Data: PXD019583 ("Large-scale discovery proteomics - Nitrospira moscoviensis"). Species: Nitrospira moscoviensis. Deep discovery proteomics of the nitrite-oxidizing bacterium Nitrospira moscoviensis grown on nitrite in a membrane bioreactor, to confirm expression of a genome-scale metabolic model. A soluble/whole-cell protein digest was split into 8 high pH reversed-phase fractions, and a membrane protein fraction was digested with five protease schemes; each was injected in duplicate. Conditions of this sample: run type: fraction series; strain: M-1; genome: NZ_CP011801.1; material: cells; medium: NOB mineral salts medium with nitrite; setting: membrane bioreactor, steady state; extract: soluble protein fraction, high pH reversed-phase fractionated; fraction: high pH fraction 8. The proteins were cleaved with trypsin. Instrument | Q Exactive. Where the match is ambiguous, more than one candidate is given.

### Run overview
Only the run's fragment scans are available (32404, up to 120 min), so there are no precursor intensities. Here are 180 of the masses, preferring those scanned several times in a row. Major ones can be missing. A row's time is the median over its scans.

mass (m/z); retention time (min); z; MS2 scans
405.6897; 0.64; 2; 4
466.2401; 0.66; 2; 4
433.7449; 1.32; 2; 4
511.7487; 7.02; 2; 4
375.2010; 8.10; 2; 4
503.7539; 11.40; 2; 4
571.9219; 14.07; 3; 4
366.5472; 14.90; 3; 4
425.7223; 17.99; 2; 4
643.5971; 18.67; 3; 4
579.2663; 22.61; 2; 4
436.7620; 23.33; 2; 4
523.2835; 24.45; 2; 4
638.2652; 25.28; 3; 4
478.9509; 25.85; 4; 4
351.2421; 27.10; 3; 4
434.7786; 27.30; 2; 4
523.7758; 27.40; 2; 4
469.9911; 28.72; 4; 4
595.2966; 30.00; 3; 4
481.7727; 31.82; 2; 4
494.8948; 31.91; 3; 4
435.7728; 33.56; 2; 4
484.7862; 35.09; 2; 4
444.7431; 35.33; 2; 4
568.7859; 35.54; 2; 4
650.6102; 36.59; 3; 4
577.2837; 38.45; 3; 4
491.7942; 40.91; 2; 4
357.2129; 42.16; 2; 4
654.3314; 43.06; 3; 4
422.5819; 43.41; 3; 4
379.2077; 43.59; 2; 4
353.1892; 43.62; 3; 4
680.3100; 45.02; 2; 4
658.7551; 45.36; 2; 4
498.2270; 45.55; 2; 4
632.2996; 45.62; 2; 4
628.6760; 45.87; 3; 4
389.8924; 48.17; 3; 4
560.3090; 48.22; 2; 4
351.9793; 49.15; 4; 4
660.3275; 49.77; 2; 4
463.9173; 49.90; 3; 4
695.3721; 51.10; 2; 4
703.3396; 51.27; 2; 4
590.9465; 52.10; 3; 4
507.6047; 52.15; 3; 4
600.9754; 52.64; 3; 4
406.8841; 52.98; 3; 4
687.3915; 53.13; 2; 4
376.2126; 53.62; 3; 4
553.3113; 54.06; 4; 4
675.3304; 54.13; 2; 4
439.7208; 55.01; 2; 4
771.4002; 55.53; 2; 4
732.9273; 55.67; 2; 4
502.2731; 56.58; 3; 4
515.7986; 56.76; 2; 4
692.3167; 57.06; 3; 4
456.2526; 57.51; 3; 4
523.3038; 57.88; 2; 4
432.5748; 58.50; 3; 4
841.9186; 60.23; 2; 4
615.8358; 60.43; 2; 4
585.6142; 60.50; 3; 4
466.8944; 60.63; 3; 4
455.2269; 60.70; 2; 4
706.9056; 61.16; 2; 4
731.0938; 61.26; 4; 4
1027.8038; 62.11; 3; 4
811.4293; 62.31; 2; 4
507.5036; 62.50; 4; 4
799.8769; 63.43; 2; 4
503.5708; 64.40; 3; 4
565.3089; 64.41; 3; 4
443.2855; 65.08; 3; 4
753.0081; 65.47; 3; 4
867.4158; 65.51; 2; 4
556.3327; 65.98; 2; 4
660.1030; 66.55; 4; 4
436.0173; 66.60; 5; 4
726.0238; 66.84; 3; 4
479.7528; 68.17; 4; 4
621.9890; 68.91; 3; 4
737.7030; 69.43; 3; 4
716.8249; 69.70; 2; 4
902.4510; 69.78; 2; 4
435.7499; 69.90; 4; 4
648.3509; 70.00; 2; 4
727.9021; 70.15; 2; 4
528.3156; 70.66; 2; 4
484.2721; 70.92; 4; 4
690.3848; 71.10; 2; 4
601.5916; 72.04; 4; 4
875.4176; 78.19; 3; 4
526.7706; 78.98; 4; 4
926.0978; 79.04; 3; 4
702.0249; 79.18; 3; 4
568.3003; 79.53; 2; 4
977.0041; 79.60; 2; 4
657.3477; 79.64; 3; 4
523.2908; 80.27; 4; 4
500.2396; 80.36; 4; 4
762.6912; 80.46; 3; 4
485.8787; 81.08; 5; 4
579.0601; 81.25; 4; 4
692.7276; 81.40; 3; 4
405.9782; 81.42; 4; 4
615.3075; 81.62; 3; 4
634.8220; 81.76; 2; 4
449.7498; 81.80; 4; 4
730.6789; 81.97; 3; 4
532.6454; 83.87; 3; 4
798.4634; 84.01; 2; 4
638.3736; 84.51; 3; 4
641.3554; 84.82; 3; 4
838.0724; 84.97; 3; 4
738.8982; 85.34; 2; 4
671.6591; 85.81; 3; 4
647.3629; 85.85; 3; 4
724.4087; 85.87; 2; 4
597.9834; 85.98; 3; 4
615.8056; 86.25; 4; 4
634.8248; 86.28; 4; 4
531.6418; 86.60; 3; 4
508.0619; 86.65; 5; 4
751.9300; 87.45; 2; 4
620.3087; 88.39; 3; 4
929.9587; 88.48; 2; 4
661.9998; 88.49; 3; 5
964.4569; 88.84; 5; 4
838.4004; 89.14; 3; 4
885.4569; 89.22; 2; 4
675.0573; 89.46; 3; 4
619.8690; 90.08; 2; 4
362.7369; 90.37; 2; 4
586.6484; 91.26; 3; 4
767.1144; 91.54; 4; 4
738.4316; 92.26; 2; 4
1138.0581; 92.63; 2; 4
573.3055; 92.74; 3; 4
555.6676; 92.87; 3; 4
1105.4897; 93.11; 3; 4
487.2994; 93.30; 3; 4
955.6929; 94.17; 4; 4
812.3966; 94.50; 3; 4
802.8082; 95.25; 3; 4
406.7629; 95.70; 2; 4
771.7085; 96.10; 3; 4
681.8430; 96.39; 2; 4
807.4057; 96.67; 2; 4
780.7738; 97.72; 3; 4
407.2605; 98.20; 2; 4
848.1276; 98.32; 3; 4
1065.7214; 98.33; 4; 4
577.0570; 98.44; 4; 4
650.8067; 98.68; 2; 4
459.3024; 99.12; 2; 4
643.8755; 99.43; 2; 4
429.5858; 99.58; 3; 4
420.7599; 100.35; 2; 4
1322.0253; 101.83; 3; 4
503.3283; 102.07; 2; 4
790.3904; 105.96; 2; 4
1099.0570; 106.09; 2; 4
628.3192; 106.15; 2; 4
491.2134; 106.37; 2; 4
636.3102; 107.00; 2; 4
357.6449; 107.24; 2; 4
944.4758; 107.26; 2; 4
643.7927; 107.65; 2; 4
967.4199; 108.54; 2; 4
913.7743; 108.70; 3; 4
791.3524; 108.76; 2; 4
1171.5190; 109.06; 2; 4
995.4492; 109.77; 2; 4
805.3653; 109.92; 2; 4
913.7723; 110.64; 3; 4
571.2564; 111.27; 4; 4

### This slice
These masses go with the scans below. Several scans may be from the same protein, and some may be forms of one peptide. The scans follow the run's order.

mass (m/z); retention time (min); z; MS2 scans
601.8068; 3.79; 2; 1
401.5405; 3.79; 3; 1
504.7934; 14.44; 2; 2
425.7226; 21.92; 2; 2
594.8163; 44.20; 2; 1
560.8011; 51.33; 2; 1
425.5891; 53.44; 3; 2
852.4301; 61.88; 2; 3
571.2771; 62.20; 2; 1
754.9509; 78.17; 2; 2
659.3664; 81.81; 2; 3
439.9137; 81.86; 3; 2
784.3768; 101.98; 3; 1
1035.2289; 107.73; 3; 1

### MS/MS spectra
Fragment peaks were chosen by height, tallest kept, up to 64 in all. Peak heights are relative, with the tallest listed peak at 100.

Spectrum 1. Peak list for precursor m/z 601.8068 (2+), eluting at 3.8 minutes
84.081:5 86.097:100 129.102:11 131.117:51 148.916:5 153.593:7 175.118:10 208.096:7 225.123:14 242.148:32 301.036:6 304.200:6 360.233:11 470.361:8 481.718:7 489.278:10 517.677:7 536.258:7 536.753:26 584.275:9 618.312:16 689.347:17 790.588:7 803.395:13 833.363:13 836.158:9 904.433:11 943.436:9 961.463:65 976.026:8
Labelled peaks: 360.233 = y3, 489.278 = y4, 618.312 = y5, 689.347 = y6, 803.395 = y7, 904.433 = y8, 961.463 = y9, 242.148 = b2, 129.102 = y1-H2O, 943.436 = y9-H2O, 536.258 = y10-H2O++, 536.753 = y10-NH3++, 225.123 = b2-NH3, 84.081 = imm(K-NH3), 86.097 = imm(L/I)
Suggested sequence: LQGTNAEEGRK, 0.99
Source protein: Succinate--CoA ligase [ADP-forming] subunit beta (sucC, A0A0K2G945)

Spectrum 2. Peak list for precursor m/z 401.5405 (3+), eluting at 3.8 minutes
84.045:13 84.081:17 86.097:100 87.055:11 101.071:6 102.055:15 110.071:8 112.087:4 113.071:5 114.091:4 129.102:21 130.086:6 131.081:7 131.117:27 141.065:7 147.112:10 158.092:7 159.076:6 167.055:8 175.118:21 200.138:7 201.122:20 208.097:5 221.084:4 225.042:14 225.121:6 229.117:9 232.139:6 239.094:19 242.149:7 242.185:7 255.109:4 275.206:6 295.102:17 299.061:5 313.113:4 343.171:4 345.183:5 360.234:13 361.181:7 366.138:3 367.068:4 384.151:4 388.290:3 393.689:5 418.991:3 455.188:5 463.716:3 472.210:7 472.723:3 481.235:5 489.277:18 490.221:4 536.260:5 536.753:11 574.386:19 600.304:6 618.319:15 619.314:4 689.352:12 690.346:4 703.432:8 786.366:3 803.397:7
Same neutral mass as scan 1, at another charge and at about the same time. The peaks in common include scan 1's b2, y3, y4, y5, y6 and y7.
Labelled peaks: 147.112 = y1, 360.234 = y3, 489.277 = y4, 618.319 = y5, 689.352 = y6, 345.183 = y6++, 803.397 = y7, 481.235 = y9++, 242.149 = b2, 129.102 = y1-H2O, 130.086 = y1-NH3, 600.304 = y5-H2O, 786.366 = y7-NH3, 393.689 = y7-NH3++, 472.723 = y9-NH3++, 536.260 = y10-H2O++, 536.753 = y10-NH3++, 225.121 = b2-NH3, 343.171 = internal-EGR, 472.210 = internal-EEGR, 84.045 = imm(E-H2O), 84.081 = imm(K-NH3), 86.097 = imm(L/I), 87.055 = imm(N), 101.071 = imm(Q), 102.055 = imm(E), 112.087 = imm(R-NH3)
Suggested sequence: LQGTNAEEGRK, 0.99
Source protein: Succinate--CoA ligase [ADP-forming] subunit beta (sucC, A0A0K2G945)

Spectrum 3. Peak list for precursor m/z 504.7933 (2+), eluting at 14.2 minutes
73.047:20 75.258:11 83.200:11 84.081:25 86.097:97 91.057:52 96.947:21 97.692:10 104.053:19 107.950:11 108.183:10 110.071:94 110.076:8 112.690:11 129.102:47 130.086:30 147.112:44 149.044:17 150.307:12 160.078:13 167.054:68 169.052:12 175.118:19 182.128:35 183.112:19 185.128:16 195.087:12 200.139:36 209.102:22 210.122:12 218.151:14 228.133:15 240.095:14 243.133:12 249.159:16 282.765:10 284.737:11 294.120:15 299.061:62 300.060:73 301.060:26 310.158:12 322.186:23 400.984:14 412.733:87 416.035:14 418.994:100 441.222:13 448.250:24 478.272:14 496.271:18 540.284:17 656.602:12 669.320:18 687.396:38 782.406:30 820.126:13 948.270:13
Labelled peaks: 147.112 = y1, 218.151 = y2, 687.396 = y7, 412.733 = y8++, 448.250 = y9++, 185.128 = b2, 322.186 = b3, 478.272 = b5, 129.102 = y1-H2O, 130.086 = y1-NH3, 200.139 = y2-H2O, 84.081 = imm(K-NH3), 86.097 = imm(L/I), 110.071 = imm(H)
Suggested sequence: IAHGVIEAAK, 0.99
Source protein: Succinate--CoA ligase [ADP-forming] subunit beta (sucC, A0A0K2G945)

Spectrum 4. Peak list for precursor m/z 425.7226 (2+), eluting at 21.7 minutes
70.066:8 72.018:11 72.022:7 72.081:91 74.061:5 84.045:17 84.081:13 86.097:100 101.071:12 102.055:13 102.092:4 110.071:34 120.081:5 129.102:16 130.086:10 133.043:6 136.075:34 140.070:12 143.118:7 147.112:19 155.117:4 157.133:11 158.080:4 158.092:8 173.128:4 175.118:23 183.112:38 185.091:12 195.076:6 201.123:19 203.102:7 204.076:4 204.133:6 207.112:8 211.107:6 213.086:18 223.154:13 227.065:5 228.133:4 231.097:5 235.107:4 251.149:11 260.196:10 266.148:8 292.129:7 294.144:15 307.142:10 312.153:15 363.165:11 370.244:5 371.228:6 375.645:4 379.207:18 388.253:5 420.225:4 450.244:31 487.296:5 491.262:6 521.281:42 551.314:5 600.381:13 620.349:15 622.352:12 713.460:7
Labelled peaks: 175.118 = y1, 379.207 = y3, 450.244 = y4, 521.281 = y5, 620.349 = y6, 231.097 = b2, 158.092 = y1-NH3, 213.086 = b2-H2O, 312.153 = b3-H2O, 102.055 = a1, 203.102 = a2, 72.081 = imm(V), 74.061 = imm(T), 84.045 = imm(E-H2O), 120.081 = imm(F)
Suggested sequence: ETVAAGFR, 0.99
Source protein: Succinate--CoA ligase [ADP-forming] subunit beta (sucC, A0A0K2G945)

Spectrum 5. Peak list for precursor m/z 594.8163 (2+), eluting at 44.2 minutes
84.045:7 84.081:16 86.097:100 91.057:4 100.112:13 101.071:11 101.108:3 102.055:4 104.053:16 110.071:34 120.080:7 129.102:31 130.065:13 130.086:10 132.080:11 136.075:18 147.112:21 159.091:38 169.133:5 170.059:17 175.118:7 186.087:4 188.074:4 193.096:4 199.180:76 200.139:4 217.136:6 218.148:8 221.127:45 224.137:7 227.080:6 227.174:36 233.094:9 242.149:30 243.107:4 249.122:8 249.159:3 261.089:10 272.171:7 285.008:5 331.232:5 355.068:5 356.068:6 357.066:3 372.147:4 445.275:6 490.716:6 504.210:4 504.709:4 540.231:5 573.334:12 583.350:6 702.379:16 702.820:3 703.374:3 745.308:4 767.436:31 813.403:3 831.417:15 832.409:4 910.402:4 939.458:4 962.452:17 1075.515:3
Labelled peaks: 147.112 = y1, 218.148 = y2, 331.232 = y3, 445.275 = y4, 573.334 = y6, 702.379 = y7, 831.417 = y8, 962.452 = y9, 227.174 = b2, 129.102 = y1-H2O, 130.086 = y1-NH3, 200.139 = y2-H2O, 813.403 = y8-H2O, 199.180 = a2, 186.087 = internal-AN, 233.094 = internal-ME-CO, 243.107 = internal-GAN, 261.089 = internal-ME, 372.147 = internal-EGAN, 84.045 = imm(E-H2O), 84.081 = imm(K-NH3), 86.097 = imm(L/I), 101.108 = imm(K), 102.055 = imm(E), 104.053 = imm(M)
Suggested sequence: LLMEEGANIAK, 0.99
Source protein: Succinate--CoA ligase [ADP-forming] subunit beta (sucC, A0A0K2G945)

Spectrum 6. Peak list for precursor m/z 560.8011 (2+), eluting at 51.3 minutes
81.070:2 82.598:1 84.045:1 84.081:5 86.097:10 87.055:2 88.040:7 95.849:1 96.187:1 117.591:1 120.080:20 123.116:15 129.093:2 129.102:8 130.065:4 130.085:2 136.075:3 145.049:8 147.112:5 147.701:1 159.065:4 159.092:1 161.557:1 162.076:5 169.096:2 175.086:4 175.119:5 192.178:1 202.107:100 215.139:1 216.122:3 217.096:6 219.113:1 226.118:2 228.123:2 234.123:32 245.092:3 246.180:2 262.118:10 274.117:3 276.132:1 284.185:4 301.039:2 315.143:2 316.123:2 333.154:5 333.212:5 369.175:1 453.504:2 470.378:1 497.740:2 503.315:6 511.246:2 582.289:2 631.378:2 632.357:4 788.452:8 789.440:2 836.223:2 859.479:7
Labelled peaks: no ion series assigned
Suggested sequence: no peptide assigned

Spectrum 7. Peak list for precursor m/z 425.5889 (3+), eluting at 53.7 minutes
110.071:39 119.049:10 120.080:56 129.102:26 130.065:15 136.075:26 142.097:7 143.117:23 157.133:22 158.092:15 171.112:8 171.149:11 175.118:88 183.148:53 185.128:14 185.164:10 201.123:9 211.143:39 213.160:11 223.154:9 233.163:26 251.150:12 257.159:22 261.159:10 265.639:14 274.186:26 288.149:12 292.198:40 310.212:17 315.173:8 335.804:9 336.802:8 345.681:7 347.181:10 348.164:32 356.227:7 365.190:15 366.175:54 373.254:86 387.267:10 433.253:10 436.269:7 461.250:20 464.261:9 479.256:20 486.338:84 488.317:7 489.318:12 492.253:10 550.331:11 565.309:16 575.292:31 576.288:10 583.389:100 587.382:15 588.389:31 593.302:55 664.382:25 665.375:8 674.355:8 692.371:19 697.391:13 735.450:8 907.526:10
Labelled peaks: 175.118 = y1, 274.186 = y2, 373.254 = y3, 486.338 = y4, 583.389 = y5, 292.198 = y5++, 366.175 = b3, 479.256 = b4, 593.302 = b5, 692.371 = b6, 158.092 = y1-NH3, 257.159 = y2-NH3, 356.227 = y3-NH3, 348.164 = b3-H2O, 461.250 = b4-H2O, 575.292 = b5-H2O, 288.149 = b5-H2O++, 674.355 = b6-H2O, 201.123 = a2, 565.309 = a5, 183.148 = internal-PL-CO, 185.164 = internal-LV-CO, 211.143 = internal-PL, 213.160 = internal-LV, 223.154 = internal-HI-CO, 251.150 = internal-HI, 310.212 = internal-VPL, 365.190 = internal-HIN, 464.261 = internal-VHIN, 110.071 = imm(H)
Suggested sequence: EVHINVPLVVR, 0.99
Source protein: Succinate--CoA ligase [ADP-forming] subunit beta (sucC, A0A0K2G945)

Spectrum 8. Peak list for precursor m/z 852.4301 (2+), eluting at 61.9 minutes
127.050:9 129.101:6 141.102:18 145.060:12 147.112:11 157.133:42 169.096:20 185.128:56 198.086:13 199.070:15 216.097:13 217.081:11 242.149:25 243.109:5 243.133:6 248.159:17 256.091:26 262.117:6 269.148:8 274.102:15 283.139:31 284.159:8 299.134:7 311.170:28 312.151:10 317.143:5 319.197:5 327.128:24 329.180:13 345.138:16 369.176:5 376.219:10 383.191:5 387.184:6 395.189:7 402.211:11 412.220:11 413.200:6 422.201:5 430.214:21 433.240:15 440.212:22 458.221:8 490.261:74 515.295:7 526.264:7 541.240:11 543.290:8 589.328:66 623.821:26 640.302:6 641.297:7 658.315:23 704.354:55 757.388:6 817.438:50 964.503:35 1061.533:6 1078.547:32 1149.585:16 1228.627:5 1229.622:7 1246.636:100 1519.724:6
Labelled peaks: 147.112 = y1, 248.159 = y2, 319.197 = y3, 376.219 = y4, 433.240 = y5, 490.261 = y6, 589.328 = y7, 704.354 = y8, 817.438 = y9, 964.503 = y10, 1078.547 = y11, 1149.585 = y12, 1246.636 = y13, 623.821 = y13++, 1519.724 = y16, 185.128 = b2, 242.149 = b3, 329.180 = b4, 458.221 = b5, 129.101 = y1-H2O, 1228.627 = y13-H2O, 311.170 = b4-H2O, 440.212 = b5-H2O, 157.133 = a2, 127.050 = internal-GS-H2O, 141.102 = internal-PA-CO, 145.060 = internal-GS, 169.096 = internal-PA, 198.086 = internal-AGS-H2O, 199.070 = internal-SE-H2O, 216.097 = internal-AGS, 217.081 = internal-SE, 243.109 = internal-GGGA, 256.091 = internal-GSE-H2O, 262.117 = internal-NF, 274.102 = internal-GSE, 283.139 = internal-PAN, 345.138 = internal-AGSE, 543.290 = internal-PANFL, 658.315 = internal-PANFLD, 1229.622 = y13-H2O iso1
Suggested sequence: LAGSEPANFLDVGGGATK, 0.99
Source protein: Succinate--CoA ligase [ADP-forming] subunit beta (sucC, A0A0K2G945)

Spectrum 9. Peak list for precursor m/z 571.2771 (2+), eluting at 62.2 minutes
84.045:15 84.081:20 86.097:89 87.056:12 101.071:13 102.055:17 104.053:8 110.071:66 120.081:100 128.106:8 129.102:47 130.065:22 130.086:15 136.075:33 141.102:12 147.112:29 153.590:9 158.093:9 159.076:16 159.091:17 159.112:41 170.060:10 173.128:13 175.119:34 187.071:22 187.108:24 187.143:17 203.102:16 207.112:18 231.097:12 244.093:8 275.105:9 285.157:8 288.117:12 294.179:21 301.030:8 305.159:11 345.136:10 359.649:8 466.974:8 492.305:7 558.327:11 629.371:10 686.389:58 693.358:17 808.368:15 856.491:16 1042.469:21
Labelled peaks: 147.112 = y1, 294.179 = y2, 693.358 = y6, 808.368 = y7, 1042.469 = y9, 187.108 = b2, 129.102 = y1-H2O, 130.086 = y1-NH3, 159.112 = a2, 84.081 = imm(K-NH3), 86.097 = imm(L/I), 87.056 = imm(N), 120.081 = imm(F)
Suggested sequence: VSFDDNGLFK, 0.99
Source protein: Succinate--CoA ligase [ADP-forming] subunit beta (sucC, A0A0K2G945)

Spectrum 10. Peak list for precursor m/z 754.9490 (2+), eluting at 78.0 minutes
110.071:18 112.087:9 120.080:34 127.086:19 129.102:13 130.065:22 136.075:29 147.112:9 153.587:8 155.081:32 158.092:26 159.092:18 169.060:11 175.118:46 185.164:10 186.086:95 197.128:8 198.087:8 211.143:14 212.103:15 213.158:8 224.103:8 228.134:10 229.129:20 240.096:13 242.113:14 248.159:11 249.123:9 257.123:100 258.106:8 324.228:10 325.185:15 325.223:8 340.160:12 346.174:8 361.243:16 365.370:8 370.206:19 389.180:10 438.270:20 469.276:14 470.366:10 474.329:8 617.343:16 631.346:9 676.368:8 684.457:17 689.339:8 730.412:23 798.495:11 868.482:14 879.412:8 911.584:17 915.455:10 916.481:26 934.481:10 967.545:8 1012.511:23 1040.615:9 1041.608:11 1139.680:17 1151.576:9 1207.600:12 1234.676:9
Labelled peaks: 147.112 = y1, 248.159 = y2, 361.243 = y3, 474.329 = y4, 684.457 = y6, 798.495 = y7, 911.584 = y8, 1040.615 = y9, 1139.680 = y10, 186.086 = b2, 257.123 = b3, 370.206 = b4, 469.276 = b5, 129.102 = y1-H2O, 169.060 = b2-NH3, 240.096 = b3-NH3, 158.092 = a2, 229.129 = a3, 324.228 = internal-PLI, 325.185 = internal-INP, 438.270 = internal-INPL
Suggested sequence: NAALVEINPLIITK, 0.90
Source protein: Succinate--CoA ligase [ADP-forming] subunit beta (sucC, A0A0K2G945)

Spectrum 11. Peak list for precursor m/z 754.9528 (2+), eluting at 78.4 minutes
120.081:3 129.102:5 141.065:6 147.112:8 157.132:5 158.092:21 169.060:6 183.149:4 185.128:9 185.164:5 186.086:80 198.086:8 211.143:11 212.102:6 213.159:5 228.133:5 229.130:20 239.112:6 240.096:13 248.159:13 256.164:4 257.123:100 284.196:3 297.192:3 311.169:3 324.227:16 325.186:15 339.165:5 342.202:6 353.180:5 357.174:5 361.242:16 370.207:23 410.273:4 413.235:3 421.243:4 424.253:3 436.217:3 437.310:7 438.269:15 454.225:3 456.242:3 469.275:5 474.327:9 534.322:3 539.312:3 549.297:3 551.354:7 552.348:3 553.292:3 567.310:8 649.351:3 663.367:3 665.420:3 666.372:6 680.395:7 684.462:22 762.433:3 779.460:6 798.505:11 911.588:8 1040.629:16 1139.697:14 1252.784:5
Same precursor as scan 10 and at about the same time. Recurring here: that scan's y2, y3, y4, y6, y7, y8, y9 and y10.
Labelled peaks: 147.112 = y1, 248.159 = y2, 361.242 = y3, 474.327 = y4, 684.462 = y6, 798.505 = y7, 911.588 = y8, 1040.629 = y9, 1139.697 = y10, 1252.784 = y11, 186.086 = b2, 257.123 = b3, 370.207 = b4, 469.275 = b5, 129.102 = y1-H2O, 169.060 = b2-NH3, 239.112 = b3-H2O, 240.096 = b3-NH3, 353.180 = b4-NH3, 158.092 = a2, 229.130 = a3, 157.132 = internal-AL-CO, 183.149 = internal-PL-CO, 185.128 = internal-AL, 185.164 = internal-LV-CO, 211.143 = internal-PL, 212.102 = internal-NP, 213.159 = internal-LV, 228.133 = internal-IN, 256.164 = internal-AAL, 284.196 = internal-ALV, 324.227 = internal-PLI, 325.186 = internal-INP, 339.165 = internal-EIN-H2O, 342.202 = internal-LVE, 357.174 = internal-EIN, 413.235 = internal-ALVE, 437.310 = internal-PLII, 438.269 = internal-INPL, 454.225 = internal-EINP, 456.242 = internal-VEIN
Suggested sequence: NAALVEINPLIITK, 0.99
Source protein: Succinate--CoA ligase [ADP-forming] subunit beta (sucC, A0A0K2G945)

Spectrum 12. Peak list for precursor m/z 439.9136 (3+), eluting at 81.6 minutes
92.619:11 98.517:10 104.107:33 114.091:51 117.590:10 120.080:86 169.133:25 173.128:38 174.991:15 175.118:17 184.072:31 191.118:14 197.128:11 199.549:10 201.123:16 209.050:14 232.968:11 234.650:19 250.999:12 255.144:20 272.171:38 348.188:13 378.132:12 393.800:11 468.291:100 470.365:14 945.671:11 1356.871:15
Labelled peaks: 175.118 = y1, 272.171 = y2, 468.291 = y4, 234.650 = y4++, 201.123 = b2, 348.188 = b3, 255.144 = y2-NH3, 173.128 = a2, 169.133 = internal-VP-CO, 197.128 = internal-VP, 120.080 = imm(F)
Suggested sequence: SLFAQFGVPVPR, 0.90
Source protein: Succinate--CoA ligase [ADP-forming] subunit beta (sucC, A0A0K2G945)

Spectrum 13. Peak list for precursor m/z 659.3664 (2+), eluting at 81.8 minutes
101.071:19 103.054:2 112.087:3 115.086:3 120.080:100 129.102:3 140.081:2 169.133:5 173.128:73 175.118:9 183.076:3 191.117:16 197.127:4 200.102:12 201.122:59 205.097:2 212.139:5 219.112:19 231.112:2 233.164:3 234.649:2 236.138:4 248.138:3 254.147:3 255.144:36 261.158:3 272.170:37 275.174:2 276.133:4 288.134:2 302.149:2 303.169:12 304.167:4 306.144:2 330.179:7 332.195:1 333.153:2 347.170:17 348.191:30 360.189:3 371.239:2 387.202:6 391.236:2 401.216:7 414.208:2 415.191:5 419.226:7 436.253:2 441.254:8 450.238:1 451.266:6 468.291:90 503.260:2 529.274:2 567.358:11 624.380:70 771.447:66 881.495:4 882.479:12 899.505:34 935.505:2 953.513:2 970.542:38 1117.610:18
The same neutral mass as scan 12, in a different charge state and at about the same time. Shared peaks include that scan's b2, b3, y1, y2 and y4.
Labelled peaks: 175.118 = y1, 272.170 = y2, 371.239 = y3, 468.291 = y4, 567.358 = y5, 624.380 = y6, 771.447 = y7, 899.505 = y8, 970.542 = y9, 1117.610 = y10, 201.122 = b2, 348.191 = b3, 419.226 = b4, 255.144 = y2-NH3, 451.266 = y4-NH3, 882.479 = y8-NH3, 953.513 = y9-NH3, 330.179 = b3-H2O, 401.216 = b4-H2O, 529.274 = b5-H2O, 173.128 = a2, 169.133 = internal-VP-CO, 191.117 = internal-FA-CO, 197.127 = internal-VP, 200.102 = internal-AQ, 205.097 = internal-FG, 219.112 = internal-FA, 233.164 = internal-LF-CO, 248.138 = internal-QF-CO, 254.147 = internal-GVP, 261.158 = internal-LF, 276.133 = internal-QF, 332.195 = internal-LFA, 333.153 = internal-QFG, 347.170 = internal-FAQ, 101.071 = imm(Q), 112.087 = imm(R-NH3), 120.080 = imm(F)
Suggested sequence: SLFAQFGVPVPR, 0.99
Source protein: Succinate--CoA ligase [ADP-forming] subunit beta (sucC, A0A0K2G945)

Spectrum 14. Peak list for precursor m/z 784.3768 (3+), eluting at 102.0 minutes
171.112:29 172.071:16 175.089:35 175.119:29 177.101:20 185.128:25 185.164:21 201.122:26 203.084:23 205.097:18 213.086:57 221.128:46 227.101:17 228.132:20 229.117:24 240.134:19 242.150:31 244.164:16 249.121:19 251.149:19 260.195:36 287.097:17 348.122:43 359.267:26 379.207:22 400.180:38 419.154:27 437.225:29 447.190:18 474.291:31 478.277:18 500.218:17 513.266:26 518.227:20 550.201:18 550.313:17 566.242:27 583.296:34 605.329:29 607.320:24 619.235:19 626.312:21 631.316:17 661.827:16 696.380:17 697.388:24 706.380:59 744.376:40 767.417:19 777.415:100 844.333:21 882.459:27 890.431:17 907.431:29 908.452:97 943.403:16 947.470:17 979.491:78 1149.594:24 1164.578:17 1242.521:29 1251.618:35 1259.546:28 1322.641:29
Labelled peaks: 260.195 = y2, 359.267 = y3, 474.291 = y4, 605.329 = y5, 706.380 = y6, 777.415 = y7, 908.452 = y8, 979.491 = y9, 1149.594 = y11, 229.117 = b2, 400.180 = b4, 513.266 = b5, 1259.546 = b13, 890.431 = y8-H2O, 844.333 = b8-NH3, 943.403 = b9-NH3, 1242.521 = b13-NH3, 201.122 = a2, 242.150 = internal-AGL, 287.097 = internal-DGN, 348.122 = internal-TMD, 447.190 = internal-TMDV
Suggested sequence: LDGNIGC[Carbamidomethyl]MVNGAGLAMATMDVIK, 0.99
Source protein: Succinate--CoA ligase [ADP-forming] subunit beta (sucC, A0A0K2G945)

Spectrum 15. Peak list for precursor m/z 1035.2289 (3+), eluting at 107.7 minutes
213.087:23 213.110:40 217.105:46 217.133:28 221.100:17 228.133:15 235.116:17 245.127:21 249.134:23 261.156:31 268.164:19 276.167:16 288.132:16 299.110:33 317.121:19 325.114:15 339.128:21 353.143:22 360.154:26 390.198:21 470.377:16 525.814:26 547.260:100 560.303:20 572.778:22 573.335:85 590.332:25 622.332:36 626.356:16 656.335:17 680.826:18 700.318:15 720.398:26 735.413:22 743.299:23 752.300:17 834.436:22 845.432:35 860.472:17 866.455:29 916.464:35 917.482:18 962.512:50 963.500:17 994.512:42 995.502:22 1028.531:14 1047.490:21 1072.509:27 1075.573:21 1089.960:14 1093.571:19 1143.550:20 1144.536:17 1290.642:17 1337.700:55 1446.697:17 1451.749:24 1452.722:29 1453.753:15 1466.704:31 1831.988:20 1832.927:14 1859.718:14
Labelled peaks: 622.332 = y5, 735.413 = y6, 866.455 = y7, 994.512 = y8, 1093.571 = y9, 1337.700 = y11, 1451.749 = y12, 1831.988 = y16, 656.335 = b7-NH3
Suggested sequence: NVAFALGLQNIEPAVINPFVQMLGNLYR isolated at M+2, 0.85
Source protein: Succinate--CoA ligase [ADP-forming] subunit beta (sucC, A0A0K2G945)

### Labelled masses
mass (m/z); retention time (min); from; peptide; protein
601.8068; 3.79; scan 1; LQGTNAEEGRK; sucC
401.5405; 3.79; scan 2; LQGTNAEEGRK; sucC
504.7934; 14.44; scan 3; IAHGVIEAAK; sucC
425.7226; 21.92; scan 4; ETVAAGFR; sucC
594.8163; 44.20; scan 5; LLMEEGANIAK; sucC
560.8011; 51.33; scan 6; unassigned; -
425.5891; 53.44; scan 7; EVHINVPLVVR; sucC
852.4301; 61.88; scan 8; LAGSEPANFLDVGGGATK; sucC
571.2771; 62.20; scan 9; VSFDDNGLFK; sucC
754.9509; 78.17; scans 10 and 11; NAALVEINPLIITK; sucC
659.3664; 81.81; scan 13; SLFAQFGVPVPR; sucC
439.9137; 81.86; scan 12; SLFAQFGVPVPR; sucC
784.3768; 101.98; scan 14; LDGNIGC[Carbamidomethyl]MVNGAGLAMATMDVIK; sucC
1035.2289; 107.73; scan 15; NVAFALGLQNIEPAVINPFVQMLGNLYR isolated at M+2; sucC

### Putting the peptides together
- Scans 1, 2, 3, 4, 5, 7, 8, 9, 10, 11, 12, 13, 14 and 15: 11 peptides of Succinate--CoA ligase [ADP-forming] subunit beta (sucC, A0A0K2G945). These scans cover residues 10-21, 96-106, 162-189, 195-208, 219-228, 258-306 and 331-362 of its 392 residues.